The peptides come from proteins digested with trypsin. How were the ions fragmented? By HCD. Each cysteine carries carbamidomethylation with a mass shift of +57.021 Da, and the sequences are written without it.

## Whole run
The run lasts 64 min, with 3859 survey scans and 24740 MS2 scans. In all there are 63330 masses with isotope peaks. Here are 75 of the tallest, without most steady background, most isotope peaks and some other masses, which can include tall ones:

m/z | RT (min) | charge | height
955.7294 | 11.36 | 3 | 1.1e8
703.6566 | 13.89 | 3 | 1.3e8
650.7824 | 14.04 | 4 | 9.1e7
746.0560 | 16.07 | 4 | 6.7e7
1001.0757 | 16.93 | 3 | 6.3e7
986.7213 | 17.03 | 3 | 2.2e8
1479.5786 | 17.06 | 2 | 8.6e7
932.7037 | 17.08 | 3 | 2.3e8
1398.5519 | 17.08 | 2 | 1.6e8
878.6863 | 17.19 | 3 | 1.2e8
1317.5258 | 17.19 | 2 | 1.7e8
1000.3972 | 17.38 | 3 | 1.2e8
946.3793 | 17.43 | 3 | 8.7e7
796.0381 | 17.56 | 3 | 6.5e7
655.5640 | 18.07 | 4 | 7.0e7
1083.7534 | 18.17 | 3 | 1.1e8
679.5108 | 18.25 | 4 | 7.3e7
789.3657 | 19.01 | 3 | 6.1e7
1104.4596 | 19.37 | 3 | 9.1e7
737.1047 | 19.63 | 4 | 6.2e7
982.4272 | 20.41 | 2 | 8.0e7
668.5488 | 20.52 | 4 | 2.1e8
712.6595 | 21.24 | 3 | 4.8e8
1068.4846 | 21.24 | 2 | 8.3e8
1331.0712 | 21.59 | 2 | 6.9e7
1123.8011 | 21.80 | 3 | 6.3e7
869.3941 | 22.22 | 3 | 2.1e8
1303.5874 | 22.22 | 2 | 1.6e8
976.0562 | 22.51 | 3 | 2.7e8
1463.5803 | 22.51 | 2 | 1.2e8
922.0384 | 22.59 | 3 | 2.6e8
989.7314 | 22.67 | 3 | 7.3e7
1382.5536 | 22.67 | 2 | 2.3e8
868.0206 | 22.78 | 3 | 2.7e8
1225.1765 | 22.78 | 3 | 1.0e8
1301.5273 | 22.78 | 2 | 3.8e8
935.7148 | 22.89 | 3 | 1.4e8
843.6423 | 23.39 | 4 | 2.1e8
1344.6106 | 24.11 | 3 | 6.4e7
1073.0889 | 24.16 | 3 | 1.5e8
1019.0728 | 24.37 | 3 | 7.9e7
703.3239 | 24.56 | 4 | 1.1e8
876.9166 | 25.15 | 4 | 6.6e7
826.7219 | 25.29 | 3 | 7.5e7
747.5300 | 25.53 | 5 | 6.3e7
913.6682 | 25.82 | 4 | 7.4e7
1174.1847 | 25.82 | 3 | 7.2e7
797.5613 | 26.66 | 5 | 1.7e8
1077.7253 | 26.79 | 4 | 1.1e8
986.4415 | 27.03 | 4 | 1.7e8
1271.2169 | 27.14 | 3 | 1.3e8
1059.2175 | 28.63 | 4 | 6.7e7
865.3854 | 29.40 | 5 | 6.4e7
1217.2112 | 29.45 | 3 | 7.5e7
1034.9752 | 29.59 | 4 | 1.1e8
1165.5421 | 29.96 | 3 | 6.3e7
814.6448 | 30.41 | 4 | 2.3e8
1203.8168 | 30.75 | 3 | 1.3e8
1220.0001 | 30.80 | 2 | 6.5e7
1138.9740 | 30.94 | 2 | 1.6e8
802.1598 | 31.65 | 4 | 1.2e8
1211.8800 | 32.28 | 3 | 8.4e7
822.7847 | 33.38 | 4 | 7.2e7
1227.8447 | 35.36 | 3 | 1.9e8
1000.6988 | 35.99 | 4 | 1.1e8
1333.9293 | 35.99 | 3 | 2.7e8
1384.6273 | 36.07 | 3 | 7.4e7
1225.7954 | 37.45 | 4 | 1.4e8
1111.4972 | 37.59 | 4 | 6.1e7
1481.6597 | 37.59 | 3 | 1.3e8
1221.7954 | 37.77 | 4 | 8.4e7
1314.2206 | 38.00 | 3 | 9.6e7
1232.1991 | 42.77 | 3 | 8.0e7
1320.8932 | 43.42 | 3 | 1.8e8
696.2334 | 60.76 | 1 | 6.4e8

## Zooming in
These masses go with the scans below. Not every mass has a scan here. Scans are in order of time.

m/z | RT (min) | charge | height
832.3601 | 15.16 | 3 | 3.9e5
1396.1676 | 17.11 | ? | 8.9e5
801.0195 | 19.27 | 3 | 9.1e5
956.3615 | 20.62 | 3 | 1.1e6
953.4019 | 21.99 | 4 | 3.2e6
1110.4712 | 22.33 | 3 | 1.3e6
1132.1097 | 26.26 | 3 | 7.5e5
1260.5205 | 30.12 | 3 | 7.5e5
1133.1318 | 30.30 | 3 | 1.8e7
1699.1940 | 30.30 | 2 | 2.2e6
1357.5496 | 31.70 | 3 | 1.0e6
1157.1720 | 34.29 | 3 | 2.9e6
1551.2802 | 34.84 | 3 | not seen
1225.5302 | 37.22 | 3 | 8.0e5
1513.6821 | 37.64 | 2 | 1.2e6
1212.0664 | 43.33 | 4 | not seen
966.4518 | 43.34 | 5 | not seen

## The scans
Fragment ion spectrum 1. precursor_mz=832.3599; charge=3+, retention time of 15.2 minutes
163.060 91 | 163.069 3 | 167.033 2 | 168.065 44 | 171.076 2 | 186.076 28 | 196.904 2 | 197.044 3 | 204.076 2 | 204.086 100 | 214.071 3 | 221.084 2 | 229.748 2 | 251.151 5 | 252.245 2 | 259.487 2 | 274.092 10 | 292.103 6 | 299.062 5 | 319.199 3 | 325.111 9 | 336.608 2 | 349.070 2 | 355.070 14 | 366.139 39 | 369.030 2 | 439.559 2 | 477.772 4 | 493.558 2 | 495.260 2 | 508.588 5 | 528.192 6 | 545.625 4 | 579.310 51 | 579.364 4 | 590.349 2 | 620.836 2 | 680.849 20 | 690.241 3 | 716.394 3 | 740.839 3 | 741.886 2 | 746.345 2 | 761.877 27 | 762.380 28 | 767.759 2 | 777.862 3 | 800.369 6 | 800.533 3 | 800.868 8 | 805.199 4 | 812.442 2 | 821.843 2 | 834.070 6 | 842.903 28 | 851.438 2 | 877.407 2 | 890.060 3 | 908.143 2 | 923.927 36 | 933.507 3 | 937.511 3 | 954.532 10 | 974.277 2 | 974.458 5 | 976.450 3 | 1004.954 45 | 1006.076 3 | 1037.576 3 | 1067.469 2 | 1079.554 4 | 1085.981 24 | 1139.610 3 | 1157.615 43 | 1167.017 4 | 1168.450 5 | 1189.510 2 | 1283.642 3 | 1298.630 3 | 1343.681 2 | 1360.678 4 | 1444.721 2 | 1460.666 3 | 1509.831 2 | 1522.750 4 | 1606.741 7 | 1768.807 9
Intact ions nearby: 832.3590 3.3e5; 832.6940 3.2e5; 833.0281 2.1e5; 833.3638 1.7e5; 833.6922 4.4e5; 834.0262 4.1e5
Interpretation: HLNGTITAK, glycosylated (about 1541 Da of glycan, composition uncertain) (highly likely, 90%)
Fragment ions:
ion	m/z
HexNAc-2H2O	168.065
HexNAc-H2O	186.076
HexNAc	204.086
b2	251.151
y3	319.199
HexHexNAc	366.139
Y0++	477.772
Hex2HexNAc	528.192
Y1++	579.310
y6	590.349
Y2++	680.849
Y3++	761.877
Y3++ 13C	762.380
Y4++	842.903
Y5++	923.927
Y0	954.532
Y1	1157.615
Y2	1360.678
Y3	1522.750

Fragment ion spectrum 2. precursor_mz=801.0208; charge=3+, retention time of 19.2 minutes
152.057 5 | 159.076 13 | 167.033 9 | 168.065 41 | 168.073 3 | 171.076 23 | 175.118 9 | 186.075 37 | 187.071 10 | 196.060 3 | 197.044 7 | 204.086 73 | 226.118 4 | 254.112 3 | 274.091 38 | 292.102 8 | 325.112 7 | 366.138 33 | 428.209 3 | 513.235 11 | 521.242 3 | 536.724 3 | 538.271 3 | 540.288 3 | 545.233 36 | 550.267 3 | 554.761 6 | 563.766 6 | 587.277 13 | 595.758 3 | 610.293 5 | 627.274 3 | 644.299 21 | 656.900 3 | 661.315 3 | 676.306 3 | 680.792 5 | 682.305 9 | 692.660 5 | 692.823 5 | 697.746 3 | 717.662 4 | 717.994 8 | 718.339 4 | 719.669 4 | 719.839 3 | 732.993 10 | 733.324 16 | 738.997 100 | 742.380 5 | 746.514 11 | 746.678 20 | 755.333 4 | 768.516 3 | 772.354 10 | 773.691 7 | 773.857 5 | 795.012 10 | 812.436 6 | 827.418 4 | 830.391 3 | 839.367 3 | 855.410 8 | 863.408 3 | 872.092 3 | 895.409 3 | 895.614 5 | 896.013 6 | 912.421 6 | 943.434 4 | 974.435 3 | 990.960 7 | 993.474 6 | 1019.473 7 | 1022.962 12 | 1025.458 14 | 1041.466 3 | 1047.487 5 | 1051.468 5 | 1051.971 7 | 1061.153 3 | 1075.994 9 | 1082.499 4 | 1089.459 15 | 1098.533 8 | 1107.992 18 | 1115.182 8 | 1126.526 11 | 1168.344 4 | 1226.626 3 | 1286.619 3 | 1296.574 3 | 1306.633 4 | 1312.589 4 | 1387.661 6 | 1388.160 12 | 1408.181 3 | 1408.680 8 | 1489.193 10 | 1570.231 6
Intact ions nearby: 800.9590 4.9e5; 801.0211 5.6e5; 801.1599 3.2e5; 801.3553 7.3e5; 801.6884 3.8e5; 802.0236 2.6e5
Interpretation: GEP[Oxidation]GPGGRP[Oxidation]GFP[Oxidation]GTP[Oxidation]GM[Oxidation]QGP[Oxidation]P[Oxidation]GER (more likely than not, 70%); or something unlisted (less likely, 30%)
Fragment ions:
ion	m/z
a2	159.076
y1	175.118
b2	187.071
y10-CH4SO++	513.235
b11++	521.242
y10-NH3++	536.724
int. P[Oxidation]GPGGR	538.271
y10++	545.233
y5	587.277
y11++	595.758
y6-NH3	627.274
y6	644.299
y13++	680.792
b16-NH3++	733.324
y22+++	738.997
y7-NH3	755.333
y7	772.354
p-H2O+++	795.012
y16++	839.367
y19++	974.435
y20-CH4SO++	990.960
y21-CH4SO++	1019.473
y20++	1022.962
y10-CH4SO	1025.458
b11	1041.466
y21++	1051.468
y21++ 13C	1051.971
y22-CH4SO++	1075.994
y10	1089.459
y22++	1107.992
y13-CH4SO	1296.574
b14	1312.589

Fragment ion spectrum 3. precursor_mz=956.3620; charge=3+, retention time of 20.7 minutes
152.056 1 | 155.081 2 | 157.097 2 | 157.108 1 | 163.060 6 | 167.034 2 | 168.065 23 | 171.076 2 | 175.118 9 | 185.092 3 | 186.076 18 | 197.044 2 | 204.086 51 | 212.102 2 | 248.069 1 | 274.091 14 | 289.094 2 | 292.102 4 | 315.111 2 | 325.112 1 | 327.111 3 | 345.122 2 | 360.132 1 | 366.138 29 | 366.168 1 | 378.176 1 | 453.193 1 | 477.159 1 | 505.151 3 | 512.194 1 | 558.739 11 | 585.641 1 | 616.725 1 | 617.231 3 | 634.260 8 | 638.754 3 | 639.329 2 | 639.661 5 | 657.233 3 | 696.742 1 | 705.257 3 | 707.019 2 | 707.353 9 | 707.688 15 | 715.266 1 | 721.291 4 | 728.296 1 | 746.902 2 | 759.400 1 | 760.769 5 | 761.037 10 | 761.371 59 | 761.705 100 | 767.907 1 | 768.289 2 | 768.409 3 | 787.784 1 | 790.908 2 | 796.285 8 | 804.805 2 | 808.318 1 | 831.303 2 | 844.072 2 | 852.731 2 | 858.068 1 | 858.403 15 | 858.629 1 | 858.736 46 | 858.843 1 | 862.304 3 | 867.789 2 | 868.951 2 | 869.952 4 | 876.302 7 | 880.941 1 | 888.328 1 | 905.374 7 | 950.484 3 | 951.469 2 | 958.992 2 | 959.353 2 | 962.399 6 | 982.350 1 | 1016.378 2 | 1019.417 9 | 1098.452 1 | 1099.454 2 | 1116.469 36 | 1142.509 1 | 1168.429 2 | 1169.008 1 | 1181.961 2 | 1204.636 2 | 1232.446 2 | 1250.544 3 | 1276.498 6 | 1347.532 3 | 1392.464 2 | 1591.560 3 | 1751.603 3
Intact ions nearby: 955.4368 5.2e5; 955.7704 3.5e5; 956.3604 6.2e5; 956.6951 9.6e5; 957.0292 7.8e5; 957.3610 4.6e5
Interpretation: PSCCPGHYGSECQACPGGPSSPCSDR (almost certain, 99%)
Fragment ions:
ion	m/z
a2	157.097
y1-H2O	157.108
y1	175.118
b2	185.092
int. PGG	212.102
int. CPG	315.111
b3-H2O	327.111
b3	345.122
int. CQA	360.132
y8++	453.193
a4	477.159
b4	505.151
y11++	558.739
b11++	616.725
y5-NH3	617.231
y5	634.260
y12++	638.754
b12++	696.742
y6	721.291
b13++	760.769
a7	768.289
b7	796.285
y7	808.318
b15-NH3++	867.789
b15++	876.302
y8	905.374
b8	959.353
y9	962.399
b9	1016.378
y10	1019.417
y11-H2O	1098.452
y11-NH3	1099.454
y11	1116.469
y22++	1181.961
b11	1232.446
y12	1276.498
y13	1347.532
b12	1392.464
b14	1591.560
b15	1751.603

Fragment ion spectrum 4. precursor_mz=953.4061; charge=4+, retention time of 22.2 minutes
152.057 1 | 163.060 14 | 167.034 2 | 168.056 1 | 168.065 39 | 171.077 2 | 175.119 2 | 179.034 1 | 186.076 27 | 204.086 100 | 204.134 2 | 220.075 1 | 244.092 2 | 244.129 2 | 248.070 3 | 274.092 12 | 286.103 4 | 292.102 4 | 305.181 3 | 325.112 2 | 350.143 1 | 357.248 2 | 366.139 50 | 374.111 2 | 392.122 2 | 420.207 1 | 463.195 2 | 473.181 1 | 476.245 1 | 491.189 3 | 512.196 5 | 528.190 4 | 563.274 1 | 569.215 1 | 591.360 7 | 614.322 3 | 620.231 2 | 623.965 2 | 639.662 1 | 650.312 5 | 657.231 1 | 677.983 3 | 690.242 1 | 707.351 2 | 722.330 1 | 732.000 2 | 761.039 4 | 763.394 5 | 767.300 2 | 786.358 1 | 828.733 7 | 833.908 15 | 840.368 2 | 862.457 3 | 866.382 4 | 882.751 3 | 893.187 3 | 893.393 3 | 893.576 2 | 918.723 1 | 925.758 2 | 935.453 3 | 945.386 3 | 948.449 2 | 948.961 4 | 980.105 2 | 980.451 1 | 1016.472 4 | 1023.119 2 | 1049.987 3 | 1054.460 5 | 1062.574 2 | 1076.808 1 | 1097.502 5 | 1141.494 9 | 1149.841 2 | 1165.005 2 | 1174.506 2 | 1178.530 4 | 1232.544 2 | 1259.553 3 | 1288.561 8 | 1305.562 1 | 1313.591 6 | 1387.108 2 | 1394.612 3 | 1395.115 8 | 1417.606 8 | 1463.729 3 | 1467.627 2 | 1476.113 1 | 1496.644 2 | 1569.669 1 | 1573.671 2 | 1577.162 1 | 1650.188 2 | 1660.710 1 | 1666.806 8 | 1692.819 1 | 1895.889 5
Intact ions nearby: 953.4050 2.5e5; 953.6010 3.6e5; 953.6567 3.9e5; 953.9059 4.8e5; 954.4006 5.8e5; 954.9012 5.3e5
Interpretation: SEN[Glycan:HexNAc7Hex3Fuc1NeuAc1]ASLVLSSSNQK via the M+2 peak (highly likely, 90%)
Fragment ions:
ion	m/z
HexNAc-2H2O	168.065
HexNAc-H2O	186.076
HexNAc	204.086
int. EN	244.092
NeuAc-H2O	274.092
NeuAc	292.102
HexHexNAc	366.139
y4	476.245
HexHexNAcFuc	512.196
Hex2HexNAc	528.190
y5	563.274
Y2+++	623.965
y6	650.312
HexHexNAcNeuAc	657.231
Y3+++	677.983
Y4+++	732.000
y7	763.394
Y1++	833.908
y8	862.457
Y2++	935.453
Y3++	1016.472
y10	1062.574
Y4++	1097.502
Y5++	1178.530
Y0	1463.729
Y1	1666.806

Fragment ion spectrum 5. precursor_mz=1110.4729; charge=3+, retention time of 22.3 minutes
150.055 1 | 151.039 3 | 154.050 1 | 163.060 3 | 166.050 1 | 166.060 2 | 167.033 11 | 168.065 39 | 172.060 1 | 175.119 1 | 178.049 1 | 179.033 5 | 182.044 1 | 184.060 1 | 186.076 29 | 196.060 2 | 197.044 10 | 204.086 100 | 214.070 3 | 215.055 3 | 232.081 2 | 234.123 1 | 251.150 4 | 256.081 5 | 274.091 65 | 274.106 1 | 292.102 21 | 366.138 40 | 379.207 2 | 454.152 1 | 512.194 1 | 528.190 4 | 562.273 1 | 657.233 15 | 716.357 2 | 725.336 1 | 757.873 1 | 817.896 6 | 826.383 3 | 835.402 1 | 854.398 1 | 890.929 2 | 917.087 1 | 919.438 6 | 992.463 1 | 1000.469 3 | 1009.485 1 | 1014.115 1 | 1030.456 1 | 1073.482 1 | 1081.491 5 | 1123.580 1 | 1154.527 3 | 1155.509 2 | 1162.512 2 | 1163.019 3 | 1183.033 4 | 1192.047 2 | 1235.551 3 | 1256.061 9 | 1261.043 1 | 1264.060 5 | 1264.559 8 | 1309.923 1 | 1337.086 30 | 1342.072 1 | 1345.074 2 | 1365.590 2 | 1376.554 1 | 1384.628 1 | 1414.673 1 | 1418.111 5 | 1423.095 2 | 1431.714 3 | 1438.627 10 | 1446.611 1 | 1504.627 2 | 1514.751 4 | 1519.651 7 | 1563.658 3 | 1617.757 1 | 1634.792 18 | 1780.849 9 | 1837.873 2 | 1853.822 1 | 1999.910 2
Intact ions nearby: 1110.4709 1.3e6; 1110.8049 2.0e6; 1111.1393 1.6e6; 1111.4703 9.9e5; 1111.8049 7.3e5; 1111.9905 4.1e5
Interpretation: IHQN[Glycan:HexNAc4Hex4Fuc1NeuAc1]ITYQVCR (highly likely, 90%)
Fragment ions:
ion	m/z
HexNAc-2H2O	168.065
y1	175.119
HexNAc-H2O	186.076
HexNAc	204.086
b2	251.150
NeuAc-H2O	274.091
NeuAc	292.102
HexHexNAc	366.138
b3	379.207
HexHexNAcFuc	512.194
Hex2HexNAc	528.190
y4	562.273
HexHexNAcNeuAc	657.233
Y0++	716.357
y5	725.336
Y1++	817.896
y6	826.383
Y1+Fuc++	890.929
Y2++	919.438
Y2+Fuc++	992.463
Y3++	1000.469
Y4++	1081.491
Y5++	1162.512
Y5++ 13C	1163.019
Y0	1431.714
Y1	1634.792
Y1+Fuc	1780.849
Y2	1837.873
Y3	1999.910

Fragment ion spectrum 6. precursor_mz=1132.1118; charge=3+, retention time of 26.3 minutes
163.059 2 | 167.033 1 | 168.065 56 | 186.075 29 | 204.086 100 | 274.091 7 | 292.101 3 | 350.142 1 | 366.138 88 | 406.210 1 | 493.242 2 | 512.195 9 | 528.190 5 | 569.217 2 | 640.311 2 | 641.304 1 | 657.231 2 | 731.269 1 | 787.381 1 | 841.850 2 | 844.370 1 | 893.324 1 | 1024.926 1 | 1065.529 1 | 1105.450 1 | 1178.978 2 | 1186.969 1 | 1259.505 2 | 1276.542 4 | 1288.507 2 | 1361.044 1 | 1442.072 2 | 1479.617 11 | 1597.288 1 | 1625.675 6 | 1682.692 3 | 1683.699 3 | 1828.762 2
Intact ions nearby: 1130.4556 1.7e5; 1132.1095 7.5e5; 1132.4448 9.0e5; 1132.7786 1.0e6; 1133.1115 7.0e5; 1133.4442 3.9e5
Interpretation: NNCTFFSCVK plus an N-glycan near 2118 Da; its composition is open (highly likely, 90%)
Fragment ions:
ion	m/z
HexNAc-2H2O	168.065
HexNAc-H2O	186.075
HexNAc	204.086
HexHexNAc	366.138
y3	406.210
y4	493.242
HexHexNAcFuc	512.195
Hex2HexNAc	528.190
y5	640.311
y6	787.381
Y2++	841.850
Y0	1276.542
Y1	1479.617
Y1+Fuc	1625.675
Y2	1682.692
Y2 13C	1683.699
Y2+Fuc	1828.762

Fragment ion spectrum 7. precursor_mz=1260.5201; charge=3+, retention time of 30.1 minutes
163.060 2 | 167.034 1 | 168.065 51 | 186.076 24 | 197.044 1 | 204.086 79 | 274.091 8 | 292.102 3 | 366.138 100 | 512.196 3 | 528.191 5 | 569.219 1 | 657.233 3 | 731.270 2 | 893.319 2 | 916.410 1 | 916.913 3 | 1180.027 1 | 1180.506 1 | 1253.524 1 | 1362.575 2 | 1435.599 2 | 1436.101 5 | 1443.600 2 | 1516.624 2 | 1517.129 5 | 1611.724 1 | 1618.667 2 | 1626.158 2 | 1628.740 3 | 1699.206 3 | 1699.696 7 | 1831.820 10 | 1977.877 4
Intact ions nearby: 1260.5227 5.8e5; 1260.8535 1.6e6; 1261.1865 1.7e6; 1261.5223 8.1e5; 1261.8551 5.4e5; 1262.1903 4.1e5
Interpretation: no reliable match

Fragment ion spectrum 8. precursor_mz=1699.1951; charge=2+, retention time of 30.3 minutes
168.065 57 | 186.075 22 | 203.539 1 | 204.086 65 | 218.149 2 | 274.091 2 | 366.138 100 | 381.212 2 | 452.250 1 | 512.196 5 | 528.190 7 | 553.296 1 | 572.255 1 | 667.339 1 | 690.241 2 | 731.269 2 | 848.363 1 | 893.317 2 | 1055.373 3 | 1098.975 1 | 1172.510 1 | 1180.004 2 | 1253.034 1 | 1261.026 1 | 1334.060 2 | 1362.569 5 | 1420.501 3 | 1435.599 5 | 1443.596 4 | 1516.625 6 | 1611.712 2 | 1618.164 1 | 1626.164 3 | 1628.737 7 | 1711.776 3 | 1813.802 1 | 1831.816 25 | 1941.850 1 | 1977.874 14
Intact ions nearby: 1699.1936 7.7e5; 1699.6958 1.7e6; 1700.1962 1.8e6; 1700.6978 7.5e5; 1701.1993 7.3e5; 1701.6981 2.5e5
Interpretation: VDLEDFEN[Glycan:HexNAc4Hex5Fuc1]NTAYAK (highly likely, 90%)
Fragment ions:
ion	m/z
HexNAc-2H2O	168.065
HexNAc-H2O	186.075
HexNAc	204.086
y2	218.149
HexHexNAc	366.138
y3	381.212
y4	452.250
HexHexNAcFuc	512.196
Hex2HexNAc	528.190
y5	553.296
b5	572.255
y6	667.339
b7	848.363
Y3++	1098.975
y10	1172.510
Y4++	1180.004
Y5++	1261.026
Y0	1628.737
Y1	1831.816
Y1+Fuc	1977.874

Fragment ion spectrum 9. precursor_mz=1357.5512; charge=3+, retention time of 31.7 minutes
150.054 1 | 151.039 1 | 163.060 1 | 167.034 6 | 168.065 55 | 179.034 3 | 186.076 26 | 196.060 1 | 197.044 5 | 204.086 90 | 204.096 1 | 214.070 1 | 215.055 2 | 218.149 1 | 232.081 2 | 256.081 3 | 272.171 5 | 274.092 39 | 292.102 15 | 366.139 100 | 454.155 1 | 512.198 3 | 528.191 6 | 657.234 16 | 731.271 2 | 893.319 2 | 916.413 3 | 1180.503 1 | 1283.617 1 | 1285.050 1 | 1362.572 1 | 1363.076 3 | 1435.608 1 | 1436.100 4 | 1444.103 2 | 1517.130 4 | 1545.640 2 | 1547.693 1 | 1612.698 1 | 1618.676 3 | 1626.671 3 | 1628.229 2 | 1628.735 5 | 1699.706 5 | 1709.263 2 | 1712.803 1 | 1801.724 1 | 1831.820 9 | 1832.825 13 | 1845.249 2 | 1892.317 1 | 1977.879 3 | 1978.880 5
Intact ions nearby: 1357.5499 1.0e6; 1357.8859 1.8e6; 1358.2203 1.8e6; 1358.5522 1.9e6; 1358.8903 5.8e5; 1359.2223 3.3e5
Interpretation: none found

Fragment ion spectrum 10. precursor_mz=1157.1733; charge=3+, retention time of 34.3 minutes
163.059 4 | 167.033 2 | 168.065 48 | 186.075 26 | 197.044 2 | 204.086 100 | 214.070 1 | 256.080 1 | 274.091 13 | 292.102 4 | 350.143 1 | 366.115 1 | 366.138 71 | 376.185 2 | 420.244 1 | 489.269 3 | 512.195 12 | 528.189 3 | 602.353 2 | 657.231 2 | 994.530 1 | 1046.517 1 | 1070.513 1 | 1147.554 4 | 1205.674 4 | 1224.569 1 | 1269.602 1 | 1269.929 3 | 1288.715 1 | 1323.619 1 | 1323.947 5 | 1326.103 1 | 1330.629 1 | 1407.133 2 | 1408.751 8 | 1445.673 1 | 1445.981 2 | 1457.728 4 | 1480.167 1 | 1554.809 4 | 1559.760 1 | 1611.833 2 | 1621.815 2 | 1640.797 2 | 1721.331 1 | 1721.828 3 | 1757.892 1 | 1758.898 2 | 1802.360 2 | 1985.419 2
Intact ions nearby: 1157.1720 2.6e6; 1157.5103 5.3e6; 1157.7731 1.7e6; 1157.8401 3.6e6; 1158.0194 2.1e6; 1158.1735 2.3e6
Interpretation: no reliable match

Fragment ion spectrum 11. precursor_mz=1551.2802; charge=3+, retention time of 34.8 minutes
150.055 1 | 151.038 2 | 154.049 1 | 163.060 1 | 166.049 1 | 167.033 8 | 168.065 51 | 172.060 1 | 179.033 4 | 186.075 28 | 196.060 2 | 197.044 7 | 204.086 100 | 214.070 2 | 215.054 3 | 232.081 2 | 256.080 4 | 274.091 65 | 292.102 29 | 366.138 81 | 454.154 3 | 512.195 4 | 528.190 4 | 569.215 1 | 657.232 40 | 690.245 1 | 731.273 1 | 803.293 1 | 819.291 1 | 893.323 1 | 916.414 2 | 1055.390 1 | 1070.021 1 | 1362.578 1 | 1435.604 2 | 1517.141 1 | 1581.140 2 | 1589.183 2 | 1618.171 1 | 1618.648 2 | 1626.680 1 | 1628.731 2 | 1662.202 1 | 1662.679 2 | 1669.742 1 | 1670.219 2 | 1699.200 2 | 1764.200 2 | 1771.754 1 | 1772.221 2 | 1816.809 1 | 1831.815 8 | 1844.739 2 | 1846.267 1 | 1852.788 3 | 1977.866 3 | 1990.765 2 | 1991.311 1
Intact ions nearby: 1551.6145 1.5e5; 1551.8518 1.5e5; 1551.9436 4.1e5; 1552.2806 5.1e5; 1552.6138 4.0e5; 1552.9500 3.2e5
Interpretation: no confident match

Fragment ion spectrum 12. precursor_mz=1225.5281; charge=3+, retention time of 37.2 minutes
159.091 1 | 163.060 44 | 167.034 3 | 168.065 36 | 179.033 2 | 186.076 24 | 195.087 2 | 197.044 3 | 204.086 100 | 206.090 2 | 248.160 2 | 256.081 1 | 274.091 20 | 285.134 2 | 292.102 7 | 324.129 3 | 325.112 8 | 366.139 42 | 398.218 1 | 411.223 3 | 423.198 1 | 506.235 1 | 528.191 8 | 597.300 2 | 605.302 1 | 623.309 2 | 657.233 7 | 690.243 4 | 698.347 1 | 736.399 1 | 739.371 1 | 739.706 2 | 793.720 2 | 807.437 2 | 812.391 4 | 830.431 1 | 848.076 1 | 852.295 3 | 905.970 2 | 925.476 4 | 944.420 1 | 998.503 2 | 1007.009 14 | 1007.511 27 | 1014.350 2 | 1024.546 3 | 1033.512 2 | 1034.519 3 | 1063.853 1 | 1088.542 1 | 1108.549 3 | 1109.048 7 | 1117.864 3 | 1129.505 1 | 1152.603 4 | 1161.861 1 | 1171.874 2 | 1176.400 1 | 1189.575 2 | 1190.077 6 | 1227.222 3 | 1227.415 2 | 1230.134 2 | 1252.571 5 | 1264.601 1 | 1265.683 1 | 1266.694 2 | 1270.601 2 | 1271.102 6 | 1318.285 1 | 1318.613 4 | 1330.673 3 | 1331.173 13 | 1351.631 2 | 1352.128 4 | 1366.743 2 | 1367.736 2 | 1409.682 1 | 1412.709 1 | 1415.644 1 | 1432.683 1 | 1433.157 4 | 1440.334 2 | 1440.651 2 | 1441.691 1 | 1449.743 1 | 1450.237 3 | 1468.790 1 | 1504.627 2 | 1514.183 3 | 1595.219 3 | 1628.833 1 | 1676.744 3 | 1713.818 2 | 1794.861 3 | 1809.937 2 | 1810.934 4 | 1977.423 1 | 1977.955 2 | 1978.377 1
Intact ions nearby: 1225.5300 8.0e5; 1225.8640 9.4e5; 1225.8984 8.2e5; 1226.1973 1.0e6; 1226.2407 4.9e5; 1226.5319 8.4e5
Interpretation: LNDTTLQVLNTWYTK carrying about 1865 Da of N-glycan of unsettled composition (highly likely, 90%)
Fragment ions:
ion	m/z
imm. W	159.091
HexNAc-2H2O	168.065
HexNAc-H2O	186.076
HexNAc	204.086
y2	248.160
HexHexNAc	366.139
y3	411.223
Hex2HexNAc	528.191
y4	597.300
y5	698.347
Y2+++	739.371
Y2+++ 13C	739.706
y6	812.391
y7	925.476
Y1++	1007.009
y8-NH3	1007.511
y8	1024.546
Y2++	1108.549
y9	1152.603
Y3++	1189.575
Y3++ 13C	1190.077
y10	1265.683
y10 13C	1266.694
Y4++	1270.601
Y4++ 13C	1271.102
Y5++	1351.631
Y5++ 13C	1352.128
y11	1366.743
y11 13C	1367.736
Y0	1809.937

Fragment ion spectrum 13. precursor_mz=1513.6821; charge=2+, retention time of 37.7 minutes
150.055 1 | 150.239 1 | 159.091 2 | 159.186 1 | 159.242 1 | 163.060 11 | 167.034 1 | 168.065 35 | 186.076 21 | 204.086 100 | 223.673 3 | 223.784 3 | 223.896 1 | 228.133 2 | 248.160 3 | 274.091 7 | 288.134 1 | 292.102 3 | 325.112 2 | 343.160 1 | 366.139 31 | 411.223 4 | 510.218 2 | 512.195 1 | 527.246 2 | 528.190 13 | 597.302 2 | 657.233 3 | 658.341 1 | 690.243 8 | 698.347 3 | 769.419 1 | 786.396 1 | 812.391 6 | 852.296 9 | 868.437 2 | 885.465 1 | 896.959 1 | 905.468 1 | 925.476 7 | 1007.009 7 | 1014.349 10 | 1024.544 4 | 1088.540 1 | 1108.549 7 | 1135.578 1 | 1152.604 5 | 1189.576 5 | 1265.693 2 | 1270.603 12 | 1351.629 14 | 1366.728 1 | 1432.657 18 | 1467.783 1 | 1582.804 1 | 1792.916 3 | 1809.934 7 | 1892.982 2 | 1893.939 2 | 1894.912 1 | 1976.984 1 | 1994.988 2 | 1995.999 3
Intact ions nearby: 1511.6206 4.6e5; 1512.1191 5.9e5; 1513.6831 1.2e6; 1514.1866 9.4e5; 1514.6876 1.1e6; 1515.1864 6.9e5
Interpretation: LNDTTLQVLNTWYTK, glycosylated (about 1216 Da of glycan, composition uncertain) (highly likely, 90%)
Fragment ions:
ion	m/z
imm. W	159.091
HexNAc-2H2O	168.065
HexNAc-H2O	186.076
HexNAc	204.086
b2	228.133
y2	248.160
int. TW	288.134
b3	343.160
HexHexNAc	366.139
y3	411.223
b5-H2O	527.246
Hex2HexNAc	528.190
y4	597.302
b6	658.341
y5	698.347
b7	786.396
y6	812.391
b8-NH3	868.437
b8	885.465
Y0++	905.468
y7	925.476
Y1++	1007.009
y8	1024.544
Y2++	1108.549
y9-NH3	1135.578
y9	1152.604
Y3++	1189.576
y10	1265.693
Y4++	1270.603
Y5++	1351.629
y11	1366.728
y12	1467.783
y13	1582.804
Y0	1809.934

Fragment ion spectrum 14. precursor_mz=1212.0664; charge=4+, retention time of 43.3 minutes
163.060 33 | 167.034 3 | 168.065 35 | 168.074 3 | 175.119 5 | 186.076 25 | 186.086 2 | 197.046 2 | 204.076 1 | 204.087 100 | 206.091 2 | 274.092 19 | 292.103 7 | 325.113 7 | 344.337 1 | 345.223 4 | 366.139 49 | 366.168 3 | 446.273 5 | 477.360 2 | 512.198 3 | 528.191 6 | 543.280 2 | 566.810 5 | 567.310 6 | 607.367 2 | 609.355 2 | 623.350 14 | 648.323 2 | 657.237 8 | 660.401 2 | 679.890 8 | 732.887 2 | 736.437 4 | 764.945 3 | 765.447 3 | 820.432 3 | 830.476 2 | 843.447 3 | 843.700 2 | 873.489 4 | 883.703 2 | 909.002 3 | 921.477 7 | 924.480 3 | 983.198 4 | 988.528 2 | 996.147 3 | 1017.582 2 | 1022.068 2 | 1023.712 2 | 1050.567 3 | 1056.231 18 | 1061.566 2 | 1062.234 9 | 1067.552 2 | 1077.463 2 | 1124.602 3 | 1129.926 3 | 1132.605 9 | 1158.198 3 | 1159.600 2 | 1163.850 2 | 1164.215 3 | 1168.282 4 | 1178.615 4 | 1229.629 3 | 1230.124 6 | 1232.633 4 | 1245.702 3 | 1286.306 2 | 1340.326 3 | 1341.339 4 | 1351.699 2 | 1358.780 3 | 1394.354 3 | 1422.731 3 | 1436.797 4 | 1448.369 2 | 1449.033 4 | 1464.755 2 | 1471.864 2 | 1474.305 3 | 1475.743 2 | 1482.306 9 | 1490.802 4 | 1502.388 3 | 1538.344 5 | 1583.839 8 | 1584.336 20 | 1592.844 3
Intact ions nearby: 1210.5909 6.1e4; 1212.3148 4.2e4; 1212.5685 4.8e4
Interpretation: LSLHRPALEDLLLGSEANLTCTLTGLR with an N-glycan of about 1882 Da, composition not settled (highly likely, 90%)
Fragment ions:
ion	m/z
HexNAc-2H2O	168.065
y1	175.119
HexNAc-H2O	186.076
int. AN	186.086
HexNAc	204.087
NeuAc-H2O	274.092
NeuAc	292.103
y3	345.223
HexHexNAc	366.139
y4	446.273
HexHexNAcFuc	512.198
Hex2HexNAc	528.191
b10++	566.810
b10++ 13C	567.310
b5	607.367
b11++	623.350
HexHexNAcNeuAc	657.237
y6	660.401
b12++	679.890
b13++	736.437
b14++	764.945
b14++ 13C	765.447
y7	820.432
Y3++++	883.703
y8	921.477
Y0+++	988.528
b9	1017.582
b19++	1022.068
Y1+++	1056.231
b10	1132.605
b11	1245.702
b12	1358.780
b13	1471.864
Y0++	1482.306
Y1++	1583.839
Y1++ 13C	1584.336

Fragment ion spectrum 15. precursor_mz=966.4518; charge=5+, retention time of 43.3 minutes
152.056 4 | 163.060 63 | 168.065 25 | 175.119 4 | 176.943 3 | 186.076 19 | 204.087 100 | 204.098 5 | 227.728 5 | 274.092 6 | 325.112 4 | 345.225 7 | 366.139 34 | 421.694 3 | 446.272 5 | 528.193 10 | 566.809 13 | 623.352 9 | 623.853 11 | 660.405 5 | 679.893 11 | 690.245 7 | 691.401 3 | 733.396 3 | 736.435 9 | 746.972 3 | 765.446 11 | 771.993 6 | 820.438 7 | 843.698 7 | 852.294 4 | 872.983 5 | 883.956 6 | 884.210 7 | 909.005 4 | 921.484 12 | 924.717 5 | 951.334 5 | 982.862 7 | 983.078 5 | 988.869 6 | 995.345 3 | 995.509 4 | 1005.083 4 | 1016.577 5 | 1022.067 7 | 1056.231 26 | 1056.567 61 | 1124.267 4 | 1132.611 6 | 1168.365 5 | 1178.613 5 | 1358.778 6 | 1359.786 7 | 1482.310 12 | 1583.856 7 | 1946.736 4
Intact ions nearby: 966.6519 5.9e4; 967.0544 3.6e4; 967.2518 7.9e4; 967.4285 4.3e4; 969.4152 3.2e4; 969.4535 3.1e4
Interpretation: LSLHRPALEDLLLGSEAN[Glycan:HexNAc2Hex9]LTCTLTGLR (highly likely, 90%)
Fragment ions:
ion	m/z
HexNAc-2H2O	168.065
y1	175.119
HexNAc-H2O	186.076
HexNAc	204.087
y3	345.225
HexHexNAc	366.139
y4	446.272
Hex2HexNAc	528.193
b10++	566.809
b11++	623.352
b11++ 13C	623.853
y6	660.405
b12++	679.893
b13++	736.435
Y5^5	771.993
y7	820.438
b16++	872.983
y8	921.484
b19++	1022.067
Y1+++	1056.231
Y1+++ 13C	1056.567
b10	1132.611
b12	1358.778
b12 13C	1359.786
Y0++	1482.310
Y1++	1583.856

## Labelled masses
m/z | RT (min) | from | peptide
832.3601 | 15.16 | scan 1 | HLNGTITAK, glycosylated (about 1541 Da of glycan, composition uncertain)
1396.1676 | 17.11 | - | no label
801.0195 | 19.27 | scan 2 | GEP[Oxidation]GPGGRP[Oxidation]GFP[Oxidation]GTP[Oxidation]GM[Oxidation]QGP[Oxidation]P[Oxidation]GER (uncertain)
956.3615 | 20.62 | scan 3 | PSCCPGHYGSECQACPGGPSSPCSDR
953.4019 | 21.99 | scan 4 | SEN[Glycan:HexNAc7Hex3Fuc1NeuAc1]ASLVLSSSNQK via the M+2 peak
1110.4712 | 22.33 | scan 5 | IHQN[Glycan:HexNAc4Hex4Fuc1NeuAc1]ITYQVCR
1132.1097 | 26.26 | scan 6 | NNCTFFSCVK with an N-glycan of about 2118 Da, composition not settled
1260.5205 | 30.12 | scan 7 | no label
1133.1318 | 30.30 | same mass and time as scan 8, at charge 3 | VDLEDFEN[Glycan:HexNAc4Hex5Fuc1]NTAYAK
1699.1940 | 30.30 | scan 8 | VDLEDFEN[Glycan:HexNAc4Hex5Fuc1]NTAYAK
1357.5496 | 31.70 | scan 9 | no label
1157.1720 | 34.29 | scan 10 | no label
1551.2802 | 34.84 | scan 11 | no label
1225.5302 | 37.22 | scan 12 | LNDTTLQVLNTWYTK, glycosylated (about 1865 Da of glycan, composition uncertain)
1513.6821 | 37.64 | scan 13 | LNDTTLQVLNTWYTK plus an N-glycan near 1216 Da; its composition is open
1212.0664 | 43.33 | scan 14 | LSLHRPALEDLLLGSEANLTCTLTGLR carrying about 1882 Da of N-glycan of unsettled composition
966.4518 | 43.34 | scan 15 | LSLHRPALEDLLLGSEAN[Glycan:HexNAc2Hex9]LTCTLTGLR